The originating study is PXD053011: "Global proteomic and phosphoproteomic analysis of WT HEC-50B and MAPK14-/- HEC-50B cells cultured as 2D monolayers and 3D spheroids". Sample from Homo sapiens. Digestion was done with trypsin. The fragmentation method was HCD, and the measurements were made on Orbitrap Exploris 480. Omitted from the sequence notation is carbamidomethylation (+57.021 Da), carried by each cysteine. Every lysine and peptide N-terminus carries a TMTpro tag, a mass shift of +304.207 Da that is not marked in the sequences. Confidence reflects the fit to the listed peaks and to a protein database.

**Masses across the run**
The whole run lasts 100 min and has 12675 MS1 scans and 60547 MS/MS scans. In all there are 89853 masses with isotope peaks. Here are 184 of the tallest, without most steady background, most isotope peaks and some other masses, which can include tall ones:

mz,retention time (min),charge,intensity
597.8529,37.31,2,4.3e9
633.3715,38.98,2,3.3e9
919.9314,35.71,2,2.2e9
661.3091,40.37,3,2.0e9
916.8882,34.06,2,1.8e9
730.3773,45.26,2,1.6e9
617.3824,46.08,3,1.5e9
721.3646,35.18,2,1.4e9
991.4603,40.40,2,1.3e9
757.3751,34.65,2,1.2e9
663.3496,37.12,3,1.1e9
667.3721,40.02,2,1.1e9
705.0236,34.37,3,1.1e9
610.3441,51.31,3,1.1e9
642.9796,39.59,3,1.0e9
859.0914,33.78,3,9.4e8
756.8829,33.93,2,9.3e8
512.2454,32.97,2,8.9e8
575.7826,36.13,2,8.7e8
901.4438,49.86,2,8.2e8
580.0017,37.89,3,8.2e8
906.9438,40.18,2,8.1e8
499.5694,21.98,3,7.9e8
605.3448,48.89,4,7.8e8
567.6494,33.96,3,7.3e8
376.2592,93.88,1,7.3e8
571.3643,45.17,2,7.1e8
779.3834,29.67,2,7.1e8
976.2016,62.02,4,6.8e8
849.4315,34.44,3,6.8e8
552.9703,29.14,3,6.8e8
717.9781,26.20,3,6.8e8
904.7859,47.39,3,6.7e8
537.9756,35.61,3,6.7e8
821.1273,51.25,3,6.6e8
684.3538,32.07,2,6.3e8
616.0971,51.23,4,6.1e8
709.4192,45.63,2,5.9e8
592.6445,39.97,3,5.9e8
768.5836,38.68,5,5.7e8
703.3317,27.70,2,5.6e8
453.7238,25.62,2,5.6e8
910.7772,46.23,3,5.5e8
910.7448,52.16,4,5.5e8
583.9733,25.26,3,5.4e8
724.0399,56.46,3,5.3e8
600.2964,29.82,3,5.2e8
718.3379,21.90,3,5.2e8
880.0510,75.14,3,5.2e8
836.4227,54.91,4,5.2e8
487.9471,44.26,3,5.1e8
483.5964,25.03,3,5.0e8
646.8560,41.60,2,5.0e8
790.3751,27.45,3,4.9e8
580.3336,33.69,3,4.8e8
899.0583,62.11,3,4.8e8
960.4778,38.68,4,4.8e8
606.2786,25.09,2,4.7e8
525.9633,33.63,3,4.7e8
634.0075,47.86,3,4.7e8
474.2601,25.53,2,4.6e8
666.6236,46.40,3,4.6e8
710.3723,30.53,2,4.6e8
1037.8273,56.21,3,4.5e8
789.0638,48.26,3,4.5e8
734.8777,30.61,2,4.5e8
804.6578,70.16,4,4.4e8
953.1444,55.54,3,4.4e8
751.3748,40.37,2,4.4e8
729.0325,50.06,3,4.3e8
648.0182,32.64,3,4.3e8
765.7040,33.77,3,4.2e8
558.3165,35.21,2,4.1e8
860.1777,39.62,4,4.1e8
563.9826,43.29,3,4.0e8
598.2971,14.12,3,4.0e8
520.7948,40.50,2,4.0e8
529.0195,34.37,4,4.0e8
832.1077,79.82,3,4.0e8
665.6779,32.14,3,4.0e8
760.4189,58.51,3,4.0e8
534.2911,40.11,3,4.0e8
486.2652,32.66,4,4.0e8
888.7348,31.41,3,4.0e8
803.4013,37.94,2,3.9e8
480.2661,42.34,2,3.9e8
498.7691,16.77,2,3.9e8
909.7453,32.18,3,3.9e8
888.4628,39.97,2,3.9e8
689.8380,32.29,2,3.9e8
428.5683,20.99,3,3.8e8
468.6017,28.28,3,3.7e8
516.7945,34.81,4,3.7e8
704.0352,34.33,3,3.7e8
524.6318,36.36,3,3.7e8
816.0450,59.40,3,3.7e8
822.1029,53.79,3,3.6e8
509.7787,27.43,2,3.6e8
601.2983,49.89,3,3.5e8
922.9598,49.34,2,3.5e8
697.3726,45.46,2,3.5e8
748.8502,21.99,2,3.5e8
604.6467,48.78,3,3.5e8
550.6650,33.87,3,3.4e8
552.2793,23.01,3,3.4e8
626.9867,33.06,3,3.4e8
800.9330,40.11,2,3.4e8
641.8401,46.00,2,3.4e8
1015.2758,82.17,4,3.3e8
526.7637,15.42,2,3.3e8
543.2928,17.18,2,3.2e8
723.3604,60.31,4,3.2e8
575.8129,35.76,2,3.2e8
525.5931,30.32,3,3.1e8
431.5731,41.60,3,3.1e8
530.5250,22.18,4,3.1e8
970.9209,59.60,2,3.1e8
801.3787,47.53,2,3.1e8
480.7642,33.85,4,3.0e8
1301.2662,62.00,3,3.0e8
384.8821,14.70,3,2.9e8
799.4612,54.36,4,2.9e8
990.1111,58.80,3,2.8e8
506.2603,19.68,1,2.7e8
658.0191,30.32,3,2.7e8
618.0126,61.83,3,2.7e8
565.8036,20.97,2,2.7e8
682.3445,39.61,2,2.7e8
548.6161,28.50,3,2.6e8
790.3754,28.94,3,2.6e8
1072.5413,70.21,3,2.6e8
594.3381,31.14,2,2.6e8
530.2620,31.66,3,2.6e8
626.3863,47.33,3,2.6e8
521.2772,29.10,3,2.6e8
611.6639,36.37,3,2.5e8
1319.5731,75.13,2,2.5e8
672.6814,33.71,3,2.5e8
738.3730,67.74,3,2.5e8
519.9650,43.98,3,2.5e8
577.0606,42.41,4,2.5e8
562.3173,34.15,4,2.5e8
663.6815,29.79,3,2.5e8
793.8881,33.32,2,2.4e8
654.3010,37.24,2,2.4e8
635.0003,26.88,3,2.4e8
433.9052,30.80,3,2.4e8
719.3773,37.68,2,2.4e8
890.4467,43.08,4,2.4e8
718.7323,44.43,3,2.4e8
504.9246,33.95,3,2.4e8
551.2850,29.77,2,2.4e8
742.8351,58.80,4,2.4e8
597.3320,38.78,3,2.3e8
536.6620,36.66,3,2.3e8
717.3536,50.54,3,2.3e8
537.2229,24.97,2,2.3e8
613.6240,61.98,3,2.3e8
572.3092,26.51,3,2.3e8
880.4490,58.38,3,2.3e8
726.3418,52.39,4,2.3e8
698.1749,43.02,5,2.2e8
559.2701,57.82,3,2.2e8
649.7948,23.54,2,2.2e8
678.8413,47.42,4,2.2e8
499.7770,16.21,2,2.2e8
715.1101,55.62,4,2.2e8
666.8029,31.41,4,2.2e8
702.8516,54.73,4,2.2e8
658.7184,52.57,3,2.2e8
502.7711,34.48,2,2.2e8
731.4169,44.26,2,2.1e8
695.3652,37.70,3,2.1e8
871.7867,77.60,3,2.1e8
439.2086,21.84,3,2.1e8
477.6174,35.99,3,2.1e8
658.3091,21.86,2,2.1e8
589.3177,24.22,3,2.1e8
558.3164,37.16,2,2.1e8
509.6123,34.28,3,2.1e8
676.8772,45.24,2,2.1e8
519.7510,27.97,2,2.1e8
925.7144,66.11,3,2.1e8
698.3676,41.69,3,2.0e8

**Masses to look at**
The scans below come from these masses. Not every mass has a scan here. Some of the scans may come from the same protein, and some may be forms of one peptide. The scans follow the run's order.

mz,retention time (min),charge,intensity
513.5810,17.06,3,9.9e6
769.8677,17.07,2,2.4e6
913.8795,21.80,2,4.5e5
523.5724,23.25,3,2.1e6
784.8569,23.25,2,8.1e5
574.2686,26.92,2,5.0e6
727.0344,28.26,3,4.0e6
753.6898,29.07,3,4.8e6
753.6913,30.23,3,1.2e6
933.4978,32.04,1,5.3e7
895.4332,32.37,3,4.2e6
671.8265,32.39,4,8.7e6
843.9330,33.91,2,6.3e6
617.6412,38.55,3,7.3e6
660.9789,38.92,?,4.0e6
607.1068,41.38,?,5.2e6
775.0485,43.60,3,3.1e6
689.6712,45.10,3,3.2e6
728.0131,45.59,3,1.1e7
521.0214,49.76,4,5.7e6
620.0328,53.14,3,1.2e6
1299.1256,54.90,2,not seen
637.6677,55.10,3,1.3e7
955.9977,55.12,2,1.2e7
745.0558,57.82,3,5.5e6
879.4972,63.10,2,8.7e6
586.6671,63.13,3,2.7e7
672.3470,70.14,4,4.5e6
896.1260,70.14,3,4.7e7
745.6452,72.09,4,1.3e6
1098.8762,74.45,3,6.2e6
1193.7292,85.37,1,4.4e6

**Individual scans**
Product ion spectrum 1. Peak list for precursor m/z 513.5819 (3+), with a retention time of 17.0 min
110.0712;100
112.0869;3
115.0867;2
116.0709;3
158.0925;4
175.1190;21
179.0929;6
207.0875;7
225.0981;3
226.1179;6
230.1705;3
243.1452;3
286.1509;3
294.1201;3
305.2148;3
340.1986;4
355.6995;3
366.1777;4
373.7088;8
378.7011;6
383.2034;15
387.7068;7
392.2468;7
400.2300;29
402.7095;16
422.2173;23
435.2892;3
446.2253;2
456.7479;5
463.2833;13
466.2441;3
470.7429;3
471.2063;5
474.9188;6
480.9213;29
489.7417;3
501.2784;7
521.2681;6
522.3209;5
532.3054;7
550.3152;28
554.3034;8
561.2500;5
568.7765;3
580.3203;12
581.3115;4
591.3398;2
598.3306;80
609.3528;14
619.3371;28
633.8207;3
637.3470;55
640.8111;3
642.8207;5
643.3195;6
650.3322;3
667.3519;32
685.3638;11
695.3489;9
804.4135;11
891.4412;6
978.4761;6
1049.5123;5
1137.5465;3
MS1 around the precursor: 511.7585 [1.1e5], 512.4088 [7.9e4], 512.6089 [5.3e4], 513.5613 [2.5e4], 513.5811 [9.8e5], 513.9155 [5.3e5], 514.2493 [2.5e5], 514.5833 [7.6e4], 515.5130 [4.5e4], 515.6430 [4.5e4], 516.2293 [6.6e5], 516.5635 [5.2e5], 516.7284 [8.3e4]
Peak labels:
- imm. H, 110.0712
- imm. R-17, 112.0869
- y_1-17, 158.0925
- y_1, 175.1190
- SH-18 internal, 207.0875
- SH internal, 225.0981
- PQ internal, 226.1179
- y_2-17, 286.1509
- intact tag, 305.2148
- b_5-18^2, 378.7011
- y_3-17, 383.2034
- b_5^2, 387.7068
- b_1, 392.2468
- y_3, 400.2300
- y_7-98^2, 402.7095
- b_6-98^2, 422.2173
- a_2, 435.2892
- y_8-98^2, 446.2253
- b_2, 463.2833
- b_7-98^2, 470.7429
- b_6^2, 471.2063
- p-98^3, 480.9213
- y_9-98^2, 489.7417
- y_4, 501.2784
- b_8-98^2, 521.2681
- a_3, 522.3209
- b_3-18, 532.3054
- b_3, 550.3152
- b_8-18^2, 561.2500
- y_5-18, 580.3203
- y_5, 598.3306
- a_4, 609.3528
- b_4-18, 619.3371
- b_10-98^2, 633.8207
- b_4, 637.3470
- y_6-98, 667.3519
- y_7-98, 804.4135
- y_8-98, 891.4412
- y_9-98, 978.4761
- y_10-98, 1049.5123
Best candidate: SASSHS(ph)PTPQR
Assignment confidence: high

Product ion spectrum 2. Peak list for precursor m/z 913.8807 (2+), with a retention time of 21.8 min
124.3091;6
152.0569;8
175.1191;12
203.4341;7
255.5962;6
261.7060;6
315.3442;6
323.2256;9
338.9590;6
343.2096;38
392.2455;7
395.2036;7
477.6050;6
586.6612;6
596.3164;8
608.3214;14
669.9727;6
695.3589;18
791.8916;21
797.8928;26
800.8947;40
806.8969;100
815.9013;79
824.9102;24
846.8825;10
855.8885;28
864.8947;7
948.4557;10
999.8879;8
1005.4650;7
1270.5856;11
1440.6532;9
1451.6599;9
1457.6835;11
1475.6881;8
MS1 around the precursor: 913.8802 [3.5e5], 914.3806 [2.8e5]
Peak labels:
- y_1, 175.1191
- y_3, 343.2096
- b_1, 392.2455
- y_6-98, 596.3164
- b_3, 608.3214
- b_4, 695.3589
- p-98^2, 864.8947
- b_7-18, 948.4557
Best candidate: SSESPSSS(ph)PSS(ph)PAR
Assignment confidence: very low
Not ruled out: SSESPS(ph)SSPSS(ph)PAR [very low]; SSESPSS(ph)SPSS(ph)PAR [very low]

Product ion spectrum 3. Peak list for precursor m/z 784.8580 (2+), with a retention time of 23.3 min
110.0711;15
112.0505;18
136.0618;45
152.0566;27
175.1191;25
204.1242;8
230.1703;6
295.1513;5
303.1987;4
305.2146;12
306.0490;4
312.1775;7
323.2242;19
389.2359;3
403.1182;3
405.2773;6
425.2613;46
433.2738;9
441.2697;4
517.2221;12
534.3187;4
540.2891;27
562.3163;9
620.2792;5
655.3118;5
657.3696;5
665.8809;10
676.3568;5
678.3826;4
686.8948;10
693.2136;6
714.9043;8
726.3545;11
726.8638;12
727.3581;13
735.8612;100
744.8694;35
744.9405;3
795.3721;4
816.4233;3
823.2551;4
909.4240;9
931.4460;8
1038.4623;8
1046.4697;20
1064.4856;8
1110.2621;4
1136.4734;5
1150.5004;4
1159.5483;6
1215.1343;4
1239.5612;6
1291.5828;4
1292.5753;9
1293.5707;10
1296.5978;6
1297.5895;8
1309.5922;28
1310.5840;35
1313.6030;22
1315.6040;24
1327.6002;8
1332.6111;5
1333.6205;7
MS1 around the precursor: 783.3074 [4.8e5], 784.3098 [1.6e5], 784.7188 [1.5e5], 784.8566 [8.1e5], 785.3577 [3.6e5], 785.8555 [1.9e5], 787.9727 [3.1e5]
Peak labels:
- imm. H, 110.0711
- y_1, 175.1191
- y_2-17, 295.1513
- intact tag, 305.2146
- y_2, 312.1775
- a_1, 405.2773
- y_3, 425.2613
- b_1, 433.2738
- a_2, 534.3187
- y_4, 540.2891
- b_2, 562.3163
- y_5, 655.3118
- b_3, 676.3568
- y_6, 726.3545
- p-98^2, 735.8612
- y_7-98, 795.3721
- b_5-98, 816.4233
- y_8-98, 909.4240
- b_6-98, 931.4460
- y_9-98, 1038.4623
- b_7-98, 1046.4697
- b_8-98, 1159.5483
Best candidate: QENS(ph)ADDLHR
Assignment confidence: high

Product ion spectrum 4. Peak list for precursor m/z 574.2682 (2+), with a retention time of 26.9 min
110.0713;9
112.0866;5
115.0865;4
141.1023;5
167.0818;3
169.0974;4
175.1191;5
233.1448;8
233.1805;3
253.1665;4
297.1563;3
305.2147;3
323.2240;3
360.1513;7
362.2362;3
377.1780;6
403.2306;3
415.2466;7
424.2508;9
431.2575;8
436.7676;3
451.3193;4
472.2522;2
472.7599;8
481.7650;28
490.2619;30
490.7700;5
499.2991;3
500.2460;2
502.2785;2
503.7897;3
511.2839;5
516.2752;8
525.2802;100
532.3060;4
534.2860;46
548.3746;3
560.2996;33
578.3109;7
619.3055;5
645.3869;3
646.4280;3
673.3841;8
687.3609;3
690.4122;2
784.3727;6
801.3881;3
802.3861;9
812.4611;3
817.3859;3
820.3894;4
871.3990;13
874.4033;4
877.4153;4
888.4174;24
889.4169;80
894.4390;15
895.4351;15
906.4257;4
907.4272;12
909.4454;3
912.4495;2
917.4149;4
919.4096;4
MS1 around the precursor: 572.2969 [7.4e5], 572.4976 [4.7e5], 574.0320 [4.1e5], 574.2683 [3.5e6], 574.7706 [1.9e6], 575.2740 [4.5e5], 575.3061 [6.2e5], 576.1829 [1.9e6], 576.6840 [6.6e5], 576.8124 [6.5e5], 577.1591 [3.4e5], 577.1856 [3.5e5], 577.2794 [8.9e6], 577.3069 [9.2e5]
Peak labels:
- imm. R-17, 112.0866
- y_1, 175.1191
- intact tag, 305.2147
- y_3-17, 360.1513
- b_1, 362.2362
- y_3, 377.1780
- b_2-98, 431.2575
- y_4-18, 472.2522
- y_4, 490.2619
- p-98^2, 525.2802
- b_3-98, 560.2996
- y_5, 619.3055
- b_4-98, 673.3841
Best candidate: GS(ph)EISDR
Assignment confidence: high

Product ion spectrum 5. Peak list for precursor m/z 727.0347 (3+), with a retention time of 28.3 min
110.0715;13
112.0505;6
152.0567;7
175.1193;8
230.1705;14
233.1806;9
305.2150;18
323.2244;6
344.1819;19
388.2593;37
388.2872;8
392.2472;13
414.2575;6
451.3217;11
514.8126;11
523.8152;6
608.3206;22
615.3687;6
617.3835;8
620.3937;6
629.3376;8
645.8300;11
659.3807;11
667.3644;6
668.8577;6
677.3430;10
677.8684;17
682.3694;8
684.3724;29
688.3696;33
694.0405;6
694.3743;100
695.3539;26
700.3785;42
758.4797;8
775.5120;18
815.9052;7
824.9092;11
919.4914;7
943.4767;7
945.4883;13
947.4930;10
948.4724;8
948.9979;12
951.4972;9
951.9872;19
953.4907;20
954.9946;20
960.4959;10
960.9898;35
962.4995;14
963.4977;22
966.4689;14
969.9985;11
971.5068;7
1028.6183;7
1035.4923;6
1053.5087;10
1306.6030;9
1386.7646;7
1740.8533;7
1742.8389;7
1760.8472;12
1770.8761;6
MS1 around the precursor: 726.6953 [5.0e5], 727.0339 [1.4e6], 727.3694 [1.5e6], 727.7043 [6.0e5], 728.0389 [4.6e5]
Peak labels:
- intact tag, 305.2150
- y_4^2, 388.2593
- b_1, 392.2472
- y_1, 451.3217
- y_7-98^2, 514.8126
- b_3, 608.3206
- b_4-18, 677.3430
- p-98^3, 694.3743
- b_4, 695.3539
- y_4-17, 758.4797
- y_4, 775.5120
- b_14-98^2, 815.9052
- b_7, 966.4689
- y_7-98, 1028.6183
- b_8-18, 1035.4923
- b_8, 1053.5087
- b_11-98, 1306.6030
- y_11-98, 1386.7646
Best candidate: SSESPSSSPSS(ph)PARK
Assignment confidence: fairly high
Not ruled out: SSESPSSSPS(ph)SPARK [very low]

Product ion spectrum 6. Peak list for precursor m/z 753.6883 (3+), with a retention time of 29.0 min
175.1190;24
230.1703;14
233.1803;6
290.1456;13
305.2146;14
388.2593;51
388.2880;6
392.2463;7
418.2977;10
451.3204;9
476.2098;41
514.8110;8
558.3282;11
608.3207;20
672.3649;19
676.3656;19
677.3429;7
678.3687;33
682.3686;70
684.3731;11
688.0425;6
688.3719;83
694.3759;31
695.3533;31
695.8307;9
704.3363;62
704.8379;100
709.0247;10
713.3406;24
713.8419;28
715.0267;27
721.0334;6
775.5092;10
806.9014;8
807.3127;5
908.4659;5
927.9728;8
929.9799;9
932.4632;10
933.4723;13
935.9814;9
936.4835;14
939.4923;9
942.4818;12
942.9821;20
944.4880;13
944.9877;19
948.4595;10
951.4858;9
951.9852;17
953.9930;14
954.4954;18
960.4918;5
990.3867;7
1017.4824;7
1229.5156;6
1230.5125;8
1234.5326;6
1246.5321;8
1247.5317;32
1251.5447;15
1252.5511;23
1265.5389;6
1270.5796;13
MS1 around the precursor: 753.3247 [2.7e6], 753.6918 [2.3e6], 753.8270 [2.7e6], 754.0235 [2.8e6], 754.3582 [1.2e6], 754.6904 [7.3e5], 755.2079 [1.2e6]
Peak labels:
- intact tag, 305.2146
- y_4^2, 388.2593
- b_1, 392.2463
- y_1, 451.3204
- y_7-98^2, 514.8110
- y_8-98^2, 558.3282
- b_3, 608.3207
- b_4-18, 677.3429
- b_4, 695.3533
- p-98^3, 721.0334
- y_4, 775.5092
- b_7-98, 948.4595
- b_9, 1230.5125
Best candidate: SSESPSS(ph)SPSS(ph)PARK
Assignment confidence: low
Not ruled out: SSESPS(ph)SSPSS(ph)PARK [very low]; SSESPSS(ph)SPS(ph)SPARK [very low]; SSESPSSS(ph)PSS(ph)PARK [very low]

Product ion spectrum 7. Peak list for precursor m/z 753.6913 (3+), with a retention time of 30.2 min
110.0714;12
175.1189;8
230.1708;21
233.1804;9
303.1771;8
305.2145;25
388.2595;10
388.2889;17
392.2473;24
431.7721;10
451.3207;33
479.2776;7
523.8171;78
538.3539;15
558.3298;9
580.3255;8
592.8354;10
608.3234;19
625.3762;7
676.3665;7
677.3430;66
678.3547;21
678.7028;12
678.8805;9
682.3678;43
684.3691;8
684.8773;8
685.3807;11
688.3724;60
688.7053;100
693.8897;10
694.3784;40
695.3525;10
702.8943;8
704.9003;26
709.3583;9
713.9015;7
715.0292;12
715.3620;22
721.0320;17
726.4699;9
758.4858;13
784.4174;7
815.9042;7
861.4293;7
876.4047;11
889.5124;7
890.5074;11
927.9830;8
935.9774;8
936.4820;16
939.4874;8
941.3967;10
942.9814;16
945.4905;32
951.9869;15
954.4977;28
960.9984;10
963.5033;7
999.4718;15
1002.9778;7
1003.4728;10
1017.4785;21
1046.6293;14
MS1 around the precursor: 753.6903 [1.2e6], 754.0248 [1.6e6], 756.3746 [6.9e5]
Relative to scan 5, this peptide measures about 79.97 Da heavier. Shared peaks include scan 5's b_1, b_3, y_1 and y_4^2.
Peak labels:
- intact tag, 305.2145
- y_4^2, 388.2595
- b_1, 392.2473
- y_5^2, 431.7721
- y_1, 451.3207
- b_2, 479.2776
- y_7^2, 523.8171
- y_8-98^2, 558.3298
- a_3, 580.3255
- b_3, 608.3234
- b_4-98, 677.3430
- y_11-98^2, 693.8897
- p-98^3, 721.0320
- y_4-17, 758.4858
- b_6-98, 861.4293
- b_6-18, 941.3967
- y_7, 1046.6293
Best candidate: SSES(ph)PSSS(ph)PSSPARK
Assignment confidence: fairly high
Not ruled out: SSESPS(ph)SS(ph)PSSPARK [very low]

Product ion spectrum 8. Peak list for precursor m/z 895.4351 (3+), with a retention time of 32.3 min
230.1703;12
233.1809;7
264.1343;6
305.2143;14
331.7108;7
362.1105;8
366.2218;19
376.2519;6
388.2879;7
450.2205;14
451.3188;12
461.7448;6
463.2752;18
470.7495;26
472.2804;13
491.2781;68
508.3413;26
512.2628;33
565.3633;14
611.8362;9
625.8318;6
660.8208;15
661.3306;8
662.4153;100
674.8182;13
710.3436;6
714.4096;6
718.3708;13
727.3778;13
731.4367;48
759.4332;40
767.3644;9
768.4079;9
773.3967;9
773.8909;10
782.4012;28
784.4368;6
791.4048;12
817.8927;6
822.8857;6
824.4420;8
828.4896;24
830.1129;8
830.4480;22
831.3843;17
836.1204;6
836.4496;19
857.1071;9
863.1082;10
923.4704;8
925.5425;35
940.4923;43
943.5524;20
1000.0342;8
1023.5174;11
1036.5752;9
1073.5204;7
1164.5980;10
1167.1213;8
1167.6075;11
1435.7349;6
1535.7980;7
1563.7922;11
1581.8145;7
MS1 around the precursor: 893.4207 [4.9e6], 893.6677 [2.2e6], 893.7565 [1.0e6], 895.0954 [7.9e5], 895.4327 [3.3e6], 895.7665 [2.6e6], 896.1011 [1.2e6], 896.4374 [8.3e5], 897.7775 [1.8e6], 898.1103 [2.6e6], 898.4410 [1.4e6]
Peak labels:
- intact tag, 305.2143
- y_4^2, 331.7108
- PPS(ph) internal, 362.1105
- y_5-98^2, 366.2218
- b_1, 376.2519
- y_1, 451.3188
- b_6-98^2, 470.7495
- b_2, 491.2781
- y_2, 508.3413
- y_7^2, 512.2628
- y_3, 565.3633
- b_9-98^2, 625.8318
- y_4, 662.4153
- b_9^2, 674.8182
- b_10^2, 710.3436
- y_11^2, 718.3708
- y_5-98, 731.4367
- b_11^2, 767.3644
- b_12-98^2, 782.4012
- b_4, 784.4368
- y_6-98, 828.4896
- b_12^2, 831.3843
- y_7-98, 925.5425
- b_6-98, 940.4923
- y_7, 1023.5174
- y_11, 1435.7349
- b_12-98, 1563.7922
Best candidate: ADHRSS(ph)PNVANQPPS(ph)PGGK
Assignment confidence: fairly high
Not ruled out: ADHRS(ph)SPNVANQPPS(ph)PGGK [very low]

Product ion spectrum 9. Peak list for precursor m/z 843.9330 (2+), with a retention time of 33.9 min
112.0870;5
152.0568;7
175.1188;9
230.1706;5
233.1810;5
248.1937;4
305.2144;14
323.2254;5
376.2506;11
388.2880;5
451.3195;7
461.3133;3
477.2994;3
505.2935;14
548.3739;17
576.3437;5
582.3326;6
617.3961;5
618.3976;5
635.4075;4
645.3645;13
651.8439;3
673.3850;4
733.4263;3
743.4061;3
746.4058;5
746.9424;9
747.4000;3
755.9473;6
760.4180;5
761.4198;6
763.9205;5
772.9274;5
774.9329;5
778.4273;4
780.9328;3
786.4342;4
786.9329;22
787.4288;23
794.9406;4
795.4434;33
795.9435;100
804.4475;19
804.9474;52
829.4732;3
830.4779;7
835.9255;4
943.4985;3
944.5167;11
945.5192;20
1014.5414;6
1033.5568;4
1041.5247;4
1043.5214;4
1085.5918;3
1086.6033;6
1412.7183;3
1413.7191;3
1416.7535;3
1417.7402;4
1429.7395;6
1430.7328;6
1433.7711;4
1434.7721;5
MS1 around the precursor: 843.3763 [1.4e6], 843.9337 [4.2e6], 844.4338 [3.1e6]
Peak labels:
- intact tag, 305.2144
- b_1, 376.2506
- y_1, 451.3195
- a_2, 477.2994
- b_2, 505.2935
- y_2, 548.3739
- y_3-98, 617.3961
- b_4, 673.3850
- b_5, 760.4180
- p-98^2, 794.9406
- y_5-98, 829.4732
- b_8-98, 1041.5247
Best candidate: AEPASPDS(ph)PK
Assignment confidence: medium
Not ruled out: AEPAS(ph)PDSPK [very low]

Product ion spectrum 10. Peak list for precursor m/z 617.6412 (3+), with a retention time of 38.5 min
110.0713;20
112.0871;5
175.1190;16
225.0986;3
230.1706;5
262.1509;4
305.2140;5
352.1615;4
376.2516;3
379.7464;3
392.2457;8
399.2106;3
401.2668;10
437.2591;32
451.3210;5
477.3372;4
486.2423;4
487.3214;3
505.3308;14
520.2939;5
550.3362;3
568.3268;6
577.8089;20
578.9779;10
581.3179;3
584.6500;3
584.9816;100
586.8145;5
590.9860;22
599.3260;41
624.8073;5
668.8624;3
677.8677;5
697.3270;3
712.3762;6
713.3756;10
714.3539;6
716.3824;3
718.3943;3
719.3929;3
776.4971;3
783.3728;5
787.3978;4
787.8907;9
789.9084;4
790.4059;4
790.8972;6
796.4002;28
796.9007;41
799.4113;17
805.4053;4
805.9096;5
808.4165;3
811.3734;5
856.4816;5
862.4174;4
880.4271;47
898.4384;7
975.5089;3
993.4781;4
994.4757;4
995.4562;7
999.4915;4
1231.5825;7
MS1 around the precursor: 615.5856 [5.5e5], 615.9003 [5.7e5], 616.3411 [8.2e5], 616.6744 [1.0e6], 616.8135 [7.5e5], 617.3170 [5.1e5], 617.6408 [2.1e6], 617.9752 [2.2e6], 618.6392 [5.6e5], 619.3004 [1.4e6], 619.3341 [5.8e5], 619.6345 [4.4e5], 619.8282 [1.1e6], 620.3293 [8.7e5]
Peak labels:
- imm. H, 110.0713
- imm. R-17, 112.0871
- y_1, 175.1190
- SH internal, 225.0986
- y_2, 262.1509
- intact tag, 305.2140
- b_4^2, 379.7464
- b_1, 392.2457
- y_3, 399.2106
- b_5^2, 437.2591
- a_2, 477.3372
- y_4, 486.2423
- b_2-18, 487.3214
- b_2, 505.3308
- b_7-98^2, 520.2939
- b_8-98^2, 577.8089
- y_5-18, 581.3179
- p-98^3, 584.9816
- y_5, 599.3260
- y_11-98^2, 624.8073
- b_10-98^2, 677.8677
- y_6-17, 697.3270
- y_6, 714.3539
- y_7-98, 783.3728
- b_12-98^2, 789.9084
- b_12-98^2 13C, 790.4059
- b_5-17, 856.4816
- y_8-98, 880.4271
- y_9-98, 995.4562
Best candidate: SIPRDPS(ph)DLSHSR
Assignment confidence: high

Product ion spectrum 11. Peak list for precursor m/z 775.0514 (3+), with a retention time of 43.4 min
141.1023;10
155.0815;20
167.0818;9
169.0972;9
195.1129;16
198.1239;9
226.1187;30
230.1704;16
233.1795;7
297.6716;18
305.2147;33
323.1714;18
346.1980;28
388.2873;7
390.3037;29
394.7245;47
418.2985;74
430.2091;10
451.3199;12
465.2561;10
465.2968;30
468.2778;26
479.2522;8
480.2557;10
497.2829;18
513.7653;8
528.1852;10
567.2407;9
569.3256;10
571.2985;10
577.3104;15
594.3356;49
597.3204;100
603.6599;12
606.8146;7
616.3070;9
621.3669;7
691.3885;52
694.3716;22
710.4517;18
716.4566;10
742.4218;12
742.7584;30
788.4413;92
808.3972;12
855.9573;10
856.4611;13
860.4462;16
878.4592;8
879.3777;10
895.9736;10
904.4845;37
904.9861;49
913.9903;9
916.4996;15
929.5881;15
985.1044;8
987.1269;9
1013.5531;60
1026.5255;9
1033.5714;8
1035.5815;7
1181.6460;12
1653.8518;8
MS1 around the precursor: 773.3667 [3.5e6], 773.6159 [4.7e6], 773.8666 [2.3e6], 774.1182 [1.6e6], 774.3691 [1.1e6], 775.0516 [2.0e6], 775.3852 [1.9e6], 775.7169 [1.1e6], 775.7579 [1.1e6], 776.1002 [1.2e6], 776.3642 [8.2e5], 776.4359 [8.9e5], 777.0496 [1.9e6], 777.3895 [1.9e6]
Peak labels:
- PA-28 internal, 141.1023
- PG internal, 155.0815
- PA internal, 169.0972
- PP internal, 195.1129
- PQ-28 internal, 198.1239
- PQ internal, 226.1187
- y_5^2, 297.6716
- intact tag, 305.2147
- PPQ internal, 323.1714
- y_6^2, 346.1980
- y_7^2, 394.7245
- b_1, 468.2778
- y_4-17, 480.2557
- y_4, 497.2829
- a_2, 569.3256
- y_5-17, 577.3104
- y_5, 594.3356
- b_2, 597.3204
- y_6, 691.3885
- b_3, 694.3716
- y_7, 788.4413
- b_5-18, 860.4462
- b_5, 878.4592
- y_9, 916.4996
- y_10, 1013.5531
- y_12, 1181.6460
Best candidate: YEPPSPS(ph)PAPGAPPPPPQR
Assignment confidence: medium
Not ruled out: YEPPS(ph)PSPAPGAPPPPPQR [very low]

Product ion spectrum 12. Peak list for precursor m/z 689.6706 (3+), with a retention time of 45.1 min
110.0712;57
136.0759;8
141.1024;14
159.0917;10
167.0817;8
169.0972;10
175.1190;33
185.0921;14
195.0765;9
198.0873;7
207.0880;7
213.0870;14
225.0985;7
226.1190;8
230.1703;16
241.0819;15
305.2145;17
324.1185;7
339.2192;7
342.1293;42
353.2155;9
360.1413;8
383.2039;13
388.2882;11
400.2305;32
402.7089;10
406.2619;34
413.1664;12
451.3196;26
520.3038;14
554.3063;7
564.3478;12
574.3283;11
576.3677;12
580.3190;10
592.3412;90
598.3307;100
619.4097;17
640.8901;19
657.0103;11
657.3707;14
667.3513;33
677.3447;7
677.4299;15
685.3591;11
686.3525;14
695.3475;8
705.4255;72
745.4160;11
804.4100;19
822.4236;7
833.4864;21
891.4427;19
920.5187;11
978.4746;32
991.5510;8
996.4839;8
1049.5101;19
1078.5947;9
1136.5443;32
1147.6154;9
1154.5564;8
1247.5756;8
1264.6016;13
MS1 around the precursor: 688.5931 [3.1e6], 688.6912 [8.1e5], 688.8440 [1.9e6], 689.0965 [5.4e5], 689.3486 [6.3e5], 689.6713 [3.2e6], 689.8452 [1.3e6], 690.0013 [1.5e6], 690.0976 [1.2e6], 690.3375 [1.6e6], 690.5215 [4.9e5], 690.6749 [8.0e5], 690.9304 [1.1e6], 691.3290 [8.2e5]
Relative to scan 1, the neutral mass is about 528.27 Da heavier. Shared peaks include scan 1's y_1, y_3 and y_5. Shifted by that mass: scan 1's b_1 to 920.5187 (b_5 here), b_2 to 991.5510 (b_6 here), b_3 to 1078.5947 (b_7 here).
Peak labels:
- imm. H, 110.0712
- imm. W, 159.0917
- y_1, 175.1190
- SH-18 internal, 207.0880
- SH internal, 225.0985
- PQ internal, 226.1190
- intact tag, 305.2145
- y_3-17, 383.2039
- y_3, 400.2305
- y_7-98^2, 402.7089
- b_1, 406.2619
- a_2, 564.3478
- b_2-18, 574.3283
- y_5-18, 580.3190
- b_2, 592.3412
- y_5, 598.3307
- p-98^3, 657.0103
- y_6-98, 667.3513
- a_3, 677.4299
- b_10-98^2, 686.3525
- b_3, 705.4255
- y_7-98, 804.4100
- b_4, 833.4864
- y_8-98, 891.4427
- b_5, 920.5187
- y_9-98, 978.4746
- b_6, 991.5510
- y_10-98, 1049.5101
- b_7, 1078.5947
- y_11-98, 1136.5443
- b_8-18, 1147.6154
- y_12-98, 1264.6016
Best candidate: TWLQSASSHS(ph)PTPQR
Assignment confidence: fairly high
Not ruled out: TWLQSASS(ph)HSPTPQR [very low]

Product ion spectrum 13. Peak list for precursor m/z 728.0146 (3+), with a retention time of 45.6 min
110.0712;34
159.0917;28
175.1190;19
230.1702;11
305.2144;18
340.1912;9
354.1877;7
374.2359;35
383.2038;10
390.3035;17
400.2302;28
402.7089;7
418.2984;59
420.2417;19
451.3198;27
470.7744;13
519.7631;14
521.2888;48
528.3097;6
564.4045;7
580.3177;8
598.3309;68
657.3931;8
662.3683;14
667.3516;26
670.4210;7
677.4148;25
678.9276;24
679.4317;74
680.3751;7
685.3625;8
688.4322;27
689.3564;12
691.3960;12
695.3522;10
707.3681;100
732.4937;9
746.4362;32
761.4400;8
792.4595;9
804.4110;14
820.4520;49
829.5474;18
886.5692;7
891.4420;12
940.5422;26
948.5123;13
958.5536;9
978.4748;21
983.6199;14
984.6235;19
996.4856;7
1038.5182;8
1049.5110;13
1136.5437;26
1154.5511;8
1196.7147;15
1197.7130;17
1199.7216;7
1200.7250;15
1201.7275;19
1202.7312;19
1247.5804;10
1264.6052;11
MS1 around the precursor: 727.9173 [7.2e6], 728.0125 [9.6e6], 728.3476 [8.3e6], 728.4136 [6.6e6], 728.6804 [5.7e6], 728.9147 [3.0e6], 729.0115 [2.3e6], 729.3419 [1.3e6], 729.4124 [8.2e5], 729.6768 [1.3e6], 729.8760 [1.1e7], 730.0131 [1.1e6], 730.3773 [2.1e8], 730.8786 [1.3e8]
Compared with scan 12, this peptide measures about 115.03 Da heavier. The peaks in common include that scan's y_1, y_3 and y_5. Moved by the same mass: scan 12's b_1 to 521.2888 (b_2 here), b_2 to 707.3681 (b_3 here), b_3 to 820.4520 (b_4 here), b_4 to 948.5123 (b_5 here).
Peak labels:
- imm. H, 110.0712
- imm. W, 159.0917
- y_1, 175.1190
- intact tag, 305.2144
- y_3-17, 383.2038
- y_3, 400.2302
- y_7-98^2, 402.7089
- b_1, 420.2417
- b_2, 521.2888
- y_5-18, 580.3177
- y_5, 598.3309
- y_6-98, 667.3516
- b_3-18, 689.3564
- p-98^3, 695.3522
- b_3, 707.3681
- a_4, 792.4595
- y_7-98, 804.4110
- b_4, 820.4520
- y_8-98, 891.4420
- b_5, 948.5123
- y_9-98, 978.4748
- y_10-98, 1049.5110
- y_11-98, 1136.5437
- y_12-98, 1264.6052
Best candidate: DTWLQSASSHS(ph)PTPQR
Assignment confidence: high

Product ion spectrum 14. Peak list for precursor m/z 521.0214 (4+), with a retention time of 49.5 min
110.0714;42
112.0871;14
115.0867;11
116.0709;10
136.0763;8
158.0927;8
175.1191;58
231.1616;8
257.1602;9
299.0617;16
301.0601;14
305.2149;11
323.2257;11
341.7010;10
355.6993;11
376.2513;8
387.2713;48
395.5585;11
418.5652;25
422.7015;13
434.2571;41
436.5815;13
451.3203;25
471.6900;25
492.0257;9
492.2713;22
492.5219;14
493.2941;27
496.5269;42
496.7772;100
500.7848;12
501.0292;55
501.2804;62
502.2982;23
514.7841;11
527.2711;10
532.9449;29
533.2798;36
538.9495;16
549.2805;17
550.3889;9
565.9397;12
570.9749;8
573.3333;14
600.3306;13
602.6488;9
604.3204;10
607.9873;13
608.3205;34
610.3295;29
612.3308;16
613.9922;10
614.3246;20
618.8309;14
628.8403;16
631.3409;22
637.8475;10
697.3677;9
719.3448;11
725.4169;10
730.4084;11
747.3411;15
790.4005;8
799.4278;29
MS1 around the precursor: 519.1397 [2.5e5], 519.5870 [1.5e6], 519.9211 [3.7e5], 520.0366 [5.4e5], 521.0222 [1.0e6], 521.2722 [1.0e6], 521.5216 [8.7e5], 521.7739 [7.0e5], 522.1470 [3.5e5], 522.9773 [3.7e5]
Peak labels:
- imm. H, 110.0714
- imm. R-17, 112.0871
- y_1-17, 158.0927
- y_1, 175.1191
- b_1^2, 231.1616
- y_2-17, 257.1602
- intact tag, 305.2149
- b_3-17^2, 355.6993
- y_3, 387.2713
- b_7^3, 395.5585
- p-98^4, 496.5269
- y_4, 502.2982
- b_6^2, 514.7841
- b_2-17, 573.3333
- y_10-98^2, 600.3306
- y_11-98^2, 628.8403
- y_5, 631.3409
- y_12-98^2, 697.3677
- y_6, 730.4084
- y_7-98, 799.4278
Best candidate: REHGPFRS(ph)VEDLVR
Assignment confidence: high

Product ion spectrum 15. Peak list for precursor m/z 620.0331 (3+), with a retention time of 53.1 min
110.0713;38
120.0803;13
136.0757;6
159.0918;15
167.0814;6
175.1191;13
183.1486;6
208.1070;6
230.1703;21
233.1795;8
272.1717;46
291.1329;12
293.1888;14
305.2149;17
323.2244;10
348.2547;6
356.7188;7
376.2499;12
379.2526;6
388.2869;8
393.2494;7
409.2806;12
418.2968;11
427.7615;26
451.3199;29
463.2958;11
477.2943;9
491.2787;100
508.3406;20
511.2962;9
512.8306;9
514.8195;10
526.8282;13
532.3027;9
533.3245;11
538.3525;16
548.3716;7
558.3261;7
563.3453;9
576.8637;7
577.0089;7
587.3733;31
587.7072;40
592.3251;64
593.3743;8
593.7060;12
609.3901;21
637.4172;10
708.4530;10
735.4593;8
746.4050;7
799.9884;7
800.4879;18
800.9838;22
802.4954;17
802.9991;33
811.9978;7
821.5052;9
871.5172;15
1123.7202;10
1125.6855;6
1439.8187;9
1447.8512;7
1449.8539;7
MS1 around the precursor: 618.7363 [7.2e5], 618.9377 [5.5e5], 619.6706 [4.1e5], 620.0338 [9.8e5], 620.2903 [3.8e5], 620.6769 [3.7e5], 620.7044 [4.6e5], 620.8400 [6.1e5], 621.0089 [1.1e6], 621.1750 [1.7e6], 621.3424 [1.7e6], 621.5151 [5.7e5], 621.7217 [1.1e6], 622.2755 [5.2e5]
Peak labels:
- intact tag, 305.2149
- b_4^2, 393.2494
- b_5-98^2, 427.7615
- y_1, 451.3199
- b_6-98^2, 477.2943
- y_2, 508.3406
- b_7-98^2, 526.8282
- b_2-17, 558.3261
- p-98^3, 587.3733
- p-98^3 13C, 587.7072
- y_9-98^2, 593.3743
- y_3, 609.3901
- y_4, 708.4530
- y_10, 1439.8187
Best candidate: NRPLS(ph)VVVTGK
Assignment confidence: high

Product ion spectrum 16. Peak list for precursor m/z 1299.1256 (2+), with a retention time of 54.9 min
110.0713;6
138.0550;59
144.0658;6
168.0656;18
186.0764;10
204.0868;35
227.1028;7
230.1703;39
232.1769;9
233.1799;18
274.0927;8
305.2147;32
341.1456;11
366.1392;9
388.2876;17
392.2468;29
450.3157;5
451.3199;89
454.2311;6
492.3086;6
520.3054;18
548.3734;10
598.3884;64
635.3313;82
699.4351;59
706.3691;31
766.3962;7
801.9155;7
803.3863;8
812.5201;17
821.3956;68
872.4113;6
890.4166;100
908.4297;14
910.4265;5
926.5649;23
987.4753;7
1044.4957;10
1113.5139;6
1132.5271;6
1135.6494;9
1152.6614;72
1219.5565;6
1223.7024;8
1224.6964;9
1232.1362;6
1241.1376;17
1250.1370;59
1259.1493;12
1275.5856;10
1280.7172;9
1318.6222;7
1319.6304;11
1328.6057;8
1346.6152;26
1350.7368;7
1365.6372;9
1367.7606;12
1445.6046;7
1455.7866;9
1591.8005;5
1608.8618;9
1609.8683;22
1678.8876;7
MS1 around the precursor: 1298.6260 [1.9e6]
Peak labels:
- PE internal, 227.1028
- intact tag, 305.2147
- PEN internal, 341.1456
- b_1, 392.2468
- y_1, 451.3199
- PENL internal, 454.2311
- a_2, 492.3086
- b_2, 520.3054
- y_2, 598.3884
- b_3, 635.3313
- y_3, 699.4351
- b_4, 706.3691
- b_5-18, 803.3863
- y_4, 812.5201
- b_5, 821.3956
- b_6-98, 890.4166
- y_5, 926.5649
- b_7-98, 987.4753
- b_8-98, 1044.4957
- y_7, 1152.6614
- y_8, 1223.7024
- y_8 13C, 1224.6964
- b_11-98, 1275.5856
- y_9, 1280.7172
- b_12-98, 1346.6152
- y_10, 1367.7606
- y_13, 1608.8618
- y_13 13C, 1609.8683
Best candidate: SQDADS(ph)PGSSGAPENLTFK via the M+1 peak
Assignment confidence: medium
Not ruled out: SQDADSPGS(ph)SGAPENLTFK via the M+1 peak [very low]

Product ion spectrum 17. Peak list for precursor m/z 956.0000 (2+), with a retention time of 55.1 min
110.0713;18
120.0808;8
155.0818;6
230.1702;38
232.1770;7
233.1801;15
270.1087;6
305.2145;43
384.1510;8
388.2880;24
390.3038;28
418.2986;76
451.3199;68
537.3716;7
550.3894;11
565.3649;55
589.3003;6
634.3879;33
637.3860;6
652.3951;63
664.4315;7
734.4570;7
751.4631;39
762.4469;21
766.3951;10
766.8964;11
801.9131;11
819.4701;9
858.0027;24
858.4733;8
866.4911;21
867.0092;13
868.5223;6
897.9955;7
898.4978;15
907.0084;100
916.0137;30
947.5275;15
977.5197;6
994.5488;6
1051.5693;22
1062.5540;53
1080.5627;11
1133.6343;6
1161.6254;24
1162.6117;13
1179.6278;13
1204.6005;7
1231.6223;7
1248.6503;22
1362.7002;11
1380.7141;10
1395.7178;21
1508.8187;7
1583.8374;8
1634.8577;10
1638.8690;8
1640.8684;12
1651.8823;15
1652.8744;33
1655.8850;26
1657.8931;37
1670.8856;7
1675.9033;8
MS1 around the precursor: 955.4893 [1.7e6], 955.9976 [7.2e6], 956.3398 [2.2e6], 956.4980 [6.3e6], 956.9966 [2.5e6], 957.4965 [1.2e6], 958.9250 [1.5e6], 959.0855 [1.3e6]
Peak labels:
- imm. F, 120.0808
- intact tag, 305.2145
- a_1, 390.3038
- b_1, 418.2986
- y_1, 451.3199
- a_2, 537.3716
- b_2, 565.3649
- b_3-98, 634.3879
- y_3, 652.3951
- y_4, 751.4631
- b_4-98, 762.4469
- b_5-98, 819.4701
- y_5, 866.4911
- p-98^2, 907.0084
- b_6-98, 947.5275
- y_6-17, 977.5197
- y_6, 994.5488
- y_7, 1051.5693
- b_7-98, 1062.5540
- b_8-98, 1161.6254
- y_8-17, 1162.6117
- y_8, 1179.6278
- b_9-98, 1248.6503
- b_10-98, 1362.7002
- y_10-98, 1395.7178
Best candidate: LFS(ph)QGQDVSNK
Assignment confidence: high

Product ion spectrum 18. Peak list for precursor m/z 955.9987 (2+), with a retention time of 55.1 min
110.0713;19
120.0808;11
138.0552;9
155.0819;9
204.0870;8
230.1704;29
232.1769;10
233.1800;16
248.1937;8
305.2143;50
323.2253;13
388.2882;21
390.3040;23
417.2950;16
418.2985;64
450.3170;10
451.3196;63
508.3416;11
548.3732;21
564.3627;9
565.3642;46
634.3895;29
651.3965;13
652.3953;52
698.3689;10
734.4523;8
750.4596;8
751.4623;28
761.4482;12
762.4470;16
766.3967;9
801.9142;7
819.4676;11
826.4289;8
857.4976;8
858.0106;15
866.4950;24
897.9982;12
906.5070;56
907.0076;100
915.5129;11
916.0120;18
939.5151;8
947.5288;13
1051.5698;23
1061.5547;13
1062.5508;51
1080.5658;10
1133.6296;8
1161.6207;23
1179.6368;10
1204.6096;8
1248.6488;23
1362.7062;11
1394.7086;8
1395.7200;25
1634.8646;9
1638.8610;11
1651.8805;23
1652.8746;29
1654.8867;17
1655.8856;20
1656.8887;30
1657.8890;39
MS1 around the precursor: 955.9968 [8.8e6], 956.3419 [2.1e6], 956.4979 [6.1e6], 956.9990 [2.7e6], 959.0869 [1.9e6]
The same precursor as scan 17 and at about the same time. Shared peaks include that scan's b_1, b_2, y_1, y_3, y_4, y_5, y_7 and y_8.
Peak labels:
- imm. F, 120.0808
- intact tag, 305.2143
- a_1, 390.3040
- b_1, 418.2985
- y_1, 451.3196
- b_2, 565.3642
- b_3-98, 634.3895
- y_3, 652.3953
- y_10-98^2, 698.3689
- y_4, 751.4623
- b_4-98, 762.4470
- b_5-98, 819.4676
- y_5, 866.4950
- p-98^2, 907.0076
- b_6-98, 947.5288
- y_7, 1051.5698
- b_7-98, 1062.5508
- b_8-98, 1161.6207
- y_8, 1179.6368
- b_9-98, 1248.6488
- b_10-98, 1362.7062
- y_10-98, 1395.7200
Best candidate: LFS(ph)QGQDVSNK
Assignment confidence: high

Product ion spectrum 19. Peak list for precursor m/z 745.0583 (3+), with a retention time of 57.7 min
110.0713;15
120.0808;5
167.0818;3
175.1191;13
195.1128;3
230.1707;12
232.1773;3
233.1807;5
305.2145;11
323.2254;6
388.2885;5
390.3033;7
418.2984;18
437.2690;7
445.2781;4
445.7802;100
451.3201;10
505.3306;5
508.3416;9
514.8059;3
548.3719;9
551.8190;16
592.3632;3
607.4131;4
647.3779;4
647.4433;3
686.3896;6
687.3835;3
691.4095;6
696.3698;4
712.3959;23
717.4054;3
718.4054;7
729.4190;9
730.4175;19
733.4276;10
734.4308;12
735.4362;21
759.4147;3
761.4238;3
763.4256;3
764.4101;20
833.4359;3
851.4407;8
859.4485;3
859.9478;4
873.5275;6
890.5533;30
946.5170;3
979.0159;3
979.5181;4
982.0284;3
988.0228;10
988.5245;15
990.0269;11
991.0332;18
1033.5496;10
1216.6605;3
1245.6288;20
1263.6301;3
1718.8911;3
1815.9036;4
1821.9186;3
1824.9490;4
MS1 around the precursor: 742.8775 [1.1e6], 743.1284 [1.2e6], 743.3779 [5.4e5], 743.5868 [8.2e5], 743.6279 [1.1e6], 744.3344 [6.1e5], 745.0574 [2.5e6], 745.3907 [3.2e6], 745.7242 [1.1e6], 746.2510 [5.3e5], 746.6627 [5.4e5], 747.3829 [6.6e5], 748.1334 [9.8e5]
Peak labels:
- y_1, 175.1191
- intact tag, 305.2145
- a_1, 390.3033
- b_1, 418.2984
- y_4-17^2, 437.2690
- y_4^2, 445.7802
- b_2, 505.3306
- y_6^2, 551.8190
- b_3, 592.3632
- y_9-98^2, 686.3896
- p-98^3, 712.3959
- b_5, 764.4101
- b_6-18, 833.4359
- b_6, 851.4407
- y_13-98^2, 859.4485
- y_13-98^2 13C, 859.9478
- y_4-17, 873.5275
- y_4, 890.5533
- b_7-18, 946.5170
- b_8-98, 1033.5496
- b_10-98, 1245.6288
Best candidate: LSSGDSLS(ph)PDPWKR
Assignment confidence: high

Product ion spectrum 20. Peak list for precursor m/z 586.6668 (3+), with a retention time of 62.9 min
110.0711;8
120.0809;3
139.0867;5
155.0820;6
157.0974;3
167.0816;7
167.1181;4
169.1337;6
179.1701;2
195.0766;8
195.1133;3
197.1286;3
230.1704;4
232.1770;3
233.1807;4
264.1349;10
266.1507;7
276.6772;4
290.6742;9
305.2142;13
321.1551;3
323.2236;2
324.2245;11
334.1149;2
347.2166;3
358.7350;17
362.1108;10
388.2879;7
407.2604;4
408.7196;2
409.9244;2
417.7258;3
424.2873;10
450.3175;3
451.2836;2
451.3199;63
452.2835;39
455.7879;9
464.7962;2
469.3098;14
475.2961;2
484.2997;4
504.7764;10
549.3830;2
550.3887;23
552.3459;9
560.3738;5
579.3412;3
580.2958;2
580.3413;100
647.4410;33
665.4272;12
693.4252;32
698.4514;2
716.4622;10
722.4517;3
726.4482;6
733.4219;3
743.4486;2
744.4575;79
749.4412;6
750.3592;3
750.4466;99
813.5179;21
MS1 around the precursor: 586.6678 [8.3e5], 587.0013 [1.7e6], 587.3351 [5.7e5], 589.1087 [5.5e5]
Peak labels:
- imm. F, 120.0809
- GP internal, 155.0820
- PP-28 internal, 167.1181
- PV-28 internal, 169.1337
- PP internal, 195.1133
- PV internal, 197.1286
- intact tag, 305.2142
- y_3^2, 324.2245
- y_4-98^2, 358.7350
- PPS(ph) internal, 362.1108
- y_5-98^2, 407.2604
- a_1, 424.2873
- y_1, 451.3199
- b_1, 452.2835
- y_6-98^2, 455.7879
- y_7-98^2, 484.2997
- y_6^2, 504.7764
- y_2, 550.3887
- a_2, 552.3459
- b_2, 580.3413
- y_3, 647.4410
- a_3, 665.4272
- b_3, 693.4252
- y_4-98, 716.4622
- a_4, 722.4517
- b_4-17, 733.4219
- b_4, 750.4466
- y_5-98, 813.5179
Best candidate: FQLGPPS(ph)PVK
Assignment confidence: high

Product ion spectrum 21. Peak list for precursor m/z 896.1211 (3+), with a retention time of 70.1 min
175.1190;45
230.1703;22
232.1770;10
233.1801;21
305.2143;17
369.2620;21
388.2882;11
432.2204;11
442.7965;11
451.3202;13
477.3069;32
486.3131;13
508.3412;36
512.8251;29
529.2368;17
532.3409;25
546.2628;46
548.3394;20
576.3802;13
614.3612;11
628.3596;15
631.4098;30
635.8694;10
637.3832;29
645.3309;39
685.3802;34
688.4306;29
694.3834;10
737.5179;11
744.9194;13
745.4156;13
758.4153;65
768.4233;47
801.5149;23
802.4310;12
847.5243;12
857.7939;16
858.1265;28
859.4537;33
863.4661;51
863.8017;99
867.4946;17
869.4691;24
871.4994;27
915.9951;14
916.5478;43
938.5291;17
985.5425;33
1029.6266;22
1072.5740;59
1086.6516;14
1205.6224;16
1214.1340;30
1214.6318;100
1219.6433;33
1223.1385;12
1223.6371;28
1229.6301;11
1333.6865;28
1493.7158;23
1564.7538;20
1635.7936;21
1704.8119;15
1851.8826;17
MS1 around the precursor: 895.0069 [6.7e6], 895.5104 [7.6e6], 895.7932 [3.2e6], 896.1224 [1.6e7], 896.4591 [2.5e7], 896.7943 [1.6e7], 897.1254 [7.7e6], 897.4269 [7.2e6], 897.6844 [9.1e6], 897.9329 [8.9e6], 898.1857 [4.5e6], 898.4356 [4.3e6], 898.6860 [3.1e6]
Peak labels:
- y_1, 175.1190
- intact tag, 305.2143
- b_1^2, 369.2620
- y_3, 432.2204
- b_2^2, 442.7965
- b_3-98^2, 477.3069
- b_4-98^2, 512.8251
- y_4-17, 529.2368
- y_4, 546.2628
- b_5-98^2, 548.3394
- b_6-98^2, 628.3596
- y_5, 645.3309
- b_7-98^2, 685.3802
- b_1, 737.5179
- y_6, 758.4153
- b_9-98^2, 802.4310
- b_10-98^2, 859.4537
- p-98^3, 863.4661
- p-98^3 13C, 863.8017
- y_7, 871.4994
- b_11-98^2, 915.9951
- y_8, 985.5425
- y_9, 1072.5740
- y_10, 1219.6433
- y_11, 1333.6865
- y_12, 1493.7158
- y_13, 1564.7538
- y_14, 1635.7936
- y_15-98, 1704.8119
- y_16-98, 1851.8826
Best candidate: KFS(ph)AACNFSNILVNQER
Assignment confidence: fairly high

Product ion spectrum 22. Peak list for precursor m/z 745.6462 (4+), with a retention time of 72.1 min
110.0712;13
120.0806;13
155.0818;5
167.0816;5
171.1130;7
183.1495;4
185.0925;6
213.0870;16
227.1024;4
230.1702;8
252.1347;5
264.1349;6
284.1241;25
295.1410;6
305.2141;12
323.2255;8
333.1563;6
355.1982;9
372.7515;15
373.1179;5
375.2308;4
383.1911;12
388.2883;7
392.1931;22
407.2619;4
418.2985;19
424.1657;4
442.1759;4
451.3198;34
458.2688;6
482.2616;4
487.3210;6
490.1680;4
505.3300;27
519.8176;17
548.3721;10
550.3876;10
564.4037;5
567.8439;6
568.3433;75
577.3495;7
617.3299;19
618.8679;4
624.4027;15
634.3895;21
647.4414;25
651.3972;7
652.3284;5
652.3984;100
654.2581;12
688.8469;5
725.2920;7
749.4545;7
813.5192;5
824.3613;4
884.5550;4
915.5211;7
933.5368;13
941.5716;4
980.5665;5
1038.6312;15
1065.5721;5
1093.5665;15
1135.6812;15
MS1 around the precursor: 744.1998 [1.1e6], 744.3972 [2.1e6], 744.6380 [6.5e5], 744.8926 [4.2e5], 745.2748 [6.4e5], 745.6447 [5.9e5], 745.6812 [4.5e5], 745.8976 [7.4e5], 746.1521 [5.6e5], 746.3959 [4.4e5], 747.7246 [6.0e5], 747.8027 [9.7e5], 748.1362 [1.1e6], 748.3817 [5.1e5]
Peak labels:
- imm. F, 120.0806
- PG internal, 155.0818
- PS-18 internal, 167.0816
- AV internal, 171.1130
- PS internal, 185.0925
- PD internal, 213.0870
- PPG internal, 252.1347
- PDA internal, 284.1241
- intact tag, 305.2141
- y_4^2, 372.7515
- CPD internal, 373.1179
- PDAV internal, 383.1911
- y_5-98^2, 407.2619
- b_1, 418.2985
- PPSC internal, 442.1759
- y_1, 451.3198
- PDAVV internal, 482.2616
- b_2-18, 487.3210
- PPGAS(ph) internal, 490.1680
- b_2, 505.3300
- y_8-98^2, 519.8176
- y_2, 550.3876
- y_9-98^2, 568.3433
- y_9^2, 617.3299
- y_10-98^2, 618.8679
- a_3, 624.4027
- b_3-18, 634.3895
- y_3, 647.4414
- b_3, 652.3984
- PPSCPD internal, 654.2581
- b_4, 749.4545
- y_5-98, 813.5192
- y_6-98, 884.5550
- b_6-18, 915.5211
- b_6, 933.5368
- y_7-98, 941.5716
- y_8-98, 1038.6312
- a_7, 1065.5721
- b_7, 1093.5665
- y_9-98, 1135.6812
Best candidate: ISFPPSCPDAVVATPPGAS(ph)PPVK
Assignment confidence: high

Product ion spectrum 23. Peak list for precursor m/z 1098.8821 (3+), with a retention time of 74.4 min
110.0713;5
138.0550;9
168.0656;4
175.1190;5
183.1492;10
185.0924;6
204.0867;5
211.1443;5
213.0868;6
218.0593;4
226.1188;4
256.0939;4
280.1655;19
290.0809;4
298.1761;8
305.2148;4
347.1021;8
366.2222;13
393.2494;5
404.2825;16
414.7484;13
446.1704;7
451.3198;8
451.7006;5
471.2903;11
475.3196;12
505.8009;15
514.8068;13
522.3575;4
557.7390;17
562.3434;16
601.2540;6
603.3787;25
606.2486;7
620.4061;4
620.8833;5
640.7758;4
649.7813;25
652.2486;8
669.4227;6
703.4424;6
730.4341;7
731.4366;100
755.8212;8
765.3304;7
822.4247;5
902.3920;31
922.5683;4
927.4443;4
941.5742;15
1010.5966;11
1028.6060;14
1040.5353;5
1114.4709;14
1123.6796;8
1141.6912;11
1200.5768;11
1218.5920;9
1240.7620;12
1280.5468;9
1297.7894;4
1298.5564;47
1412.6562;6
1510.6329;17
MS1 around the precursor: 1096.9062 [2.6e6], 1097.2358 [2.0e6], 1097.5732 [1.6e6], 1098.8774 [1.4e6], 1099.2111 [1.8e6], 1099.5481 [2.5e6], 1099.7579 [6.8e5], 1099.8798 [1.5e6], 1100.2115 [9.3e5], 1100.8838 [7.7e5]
Peak labels:
- imm. H, 110.0713
- y_1, 175.1190
- PL-28 internal, 183.1492
- PS internal, 185.0924
- PL internal, 211.1443
- PD internal, 213.0868
- GC internal, 218.0593
- QP internal, 226.1188
- PLS-18 internal, 280.1655
- CE internal, 290.0809
- PLS internal, 298.1761
- intact tag, 305.2148
- GCE internal, 347.1021
- b_1, 404.2825
- VGCE internal, 446.1704
- y_6^2, 451.7006
- b_2, 475.3196
- y_8^2, 557.7390
- y_9^2, 601.2540
- b_3, 603.3787
- y_10-18^2, 640.7758
- y_10^2, 649.7813
- y_4, 652.2486
- a_4, 703.4424
- b_4, 731.4366
- y_12^2, 755.8212
- y_5, 765.3304
- y_6, 902.3920
- b_6, 941.5742
- b_7-18, 1010.5966
- b_7, 1028.6060
- y_8, 1114.4709
- b_8-18, 1123.6796
- b_8, 1141.6912
- b_9, 1240.7620
- y_10-18, 1280.5468
- b_10, 1297.7894
- y_10, 1298.5564
- y_12, 1510.6329
Best candidate: VAQQPLSLVGCEVVPDPSPDHLY(ph)SFR
Assignment confidence: fairly high
Not ruled out: VAQQPLSLVGCEVVPDPSPDHLYS(ph)FR [very low]

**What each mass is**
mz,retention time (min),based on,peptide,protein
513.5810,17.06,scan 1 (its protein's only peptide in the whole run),SASSHS(ph)PTPQR,DNM2 (rests on one peptide)
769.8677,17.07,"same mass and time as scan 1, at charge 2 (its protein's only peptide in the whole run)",SASSHS(ph)PTPQR,DNM2 (rests on one peptide)
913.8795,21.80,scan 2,SSESPSSS(ph)PSS(ph)PAR (only a guess),"DOP1B, if the peptide is right"
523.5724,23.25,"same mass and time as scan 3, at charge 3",QENS(ph)ADDLHR,DOP1B
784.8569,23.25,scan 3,QENS(ph)ADDLHR,DOP1B
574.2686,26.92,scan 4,GS(ph)EISDR,DOP1B
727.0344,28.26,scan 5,SSESPSSSPSS(ph)PARK (site uncertain),DOP1B
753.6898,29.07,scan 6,SSESPSS(ph)SPSS(ph)PARK (site uncertain),DOP1B
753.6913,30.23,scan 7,SSES(ph)PSSS(ph)PSSPARK (site uncertain),DOP1B
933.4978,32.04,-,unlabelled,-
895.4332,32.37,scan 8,ADHRSS(ph)PNVANQPPS(ph)PGGK (site uncertain),AFDN
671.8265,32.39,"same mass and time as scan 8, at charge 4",ADHRSS(ph)PNVANQPPS(ph)PGGK (site uncertain),AFDN
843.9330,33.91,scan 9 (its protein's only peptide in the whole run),AEPASPDS(ph)PK (site uncertain),ESRRA (rests on one peptide)
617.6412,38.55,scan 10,SIPRDPS(ph)DLSHSR,EEPD1
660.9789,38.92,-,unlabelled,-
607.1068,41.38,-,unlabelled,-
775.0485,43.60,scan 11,YEPPSPS(ph)PAPGAPPPPPQR (site uncertain),AFDN
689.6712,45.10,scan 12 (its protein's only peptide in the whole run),TWLQSASSHS(ph)PTPQR (site uncertain),DNM2 (rests on one peptide)
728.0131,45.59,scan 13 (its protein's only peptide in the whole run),DTWLQSASSHS(ph)PTPQR,DNM2 (rests on one peptide)
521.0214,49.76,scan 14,REHGPFRS(ph)VEDLVR,EEPD1
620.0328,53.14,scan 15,NRPLS(ph)VVVTGK,AFAP1L2
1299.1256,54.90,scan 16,SQDADS(ph)PGSSGAPENLTFK via the M+1 peak (site uncertain),AFDN
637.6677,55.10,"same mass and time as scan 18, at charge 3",LFS(ph)QGQDVSNK,AFDN
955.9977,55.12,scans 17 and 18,LFS(ph)QGQDVSNK,AFDN
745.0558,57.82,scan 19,LSSGDSLS(ph)PDPWKR,AFDN
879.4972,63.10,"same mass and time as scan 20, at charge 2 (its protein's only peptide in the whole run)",FQLGPPS(ph)PVK,PTTG1 (or a close relative) (rests on one peptide)
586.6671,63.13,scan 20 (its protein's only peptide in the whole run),FQLGPPS(ph)PVK,PTTG1 (or a close relative) (rests on one peptide)
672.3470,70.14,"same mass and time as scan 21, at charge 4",KFS(ph)AACNFSNILVNQER,EEPD1
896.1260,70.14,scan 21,KFS(ph)AACNFSNILVNQER,EEPD1
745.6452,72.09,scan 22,ISFPPSCPDAVVATPPGAS(ph)PPVK,AFAP1L2
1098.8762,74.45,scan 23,VAQQPLSLVGCEVVPDPSPDHLY(ph)SFR (site uncertain),AFAP1L2
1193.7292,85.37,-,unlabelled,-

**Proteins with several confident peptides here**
- Scans 1, 12 and 13: 3 peptides of Dynamin-2 (DNM2, P50570). These scans cover residues 754-769 of its 870 residues.
- Scans 3, 4, 5, 6 and 7: 3 peptides of Protein DOP1B (DOP1B, Q9Y3R5). These scans cover residues 158-164, 711-725 and 1018-1027 of its 2298 residues. Scan 2 may belong here too.
- Scans 8, 11, 16, 17, 18 and 19: 5 peptides of Afadin (AFDN, P55196). These scans cover residues 1168-1186, 1505-1518, 1692-1710, 1774-1792 and 1797-1807 of its 1824 residues.
- Scans 10, 14 and 21: 3 peptides of Endonuclease/exonuclease/phosphatase family domain-containing protein 1 (EEPD1, Q7L9B9). These scans cover residues 10-39 and 166-179 of its 569 residues.
- Scans 15, 22 and 23: 3 peptides of Actin filament-associated protein 1-like 2 (AFAP1L2, Q8N4X5). These scans cover residues 391-416, 622-644 and 792-802 of its 818 residues.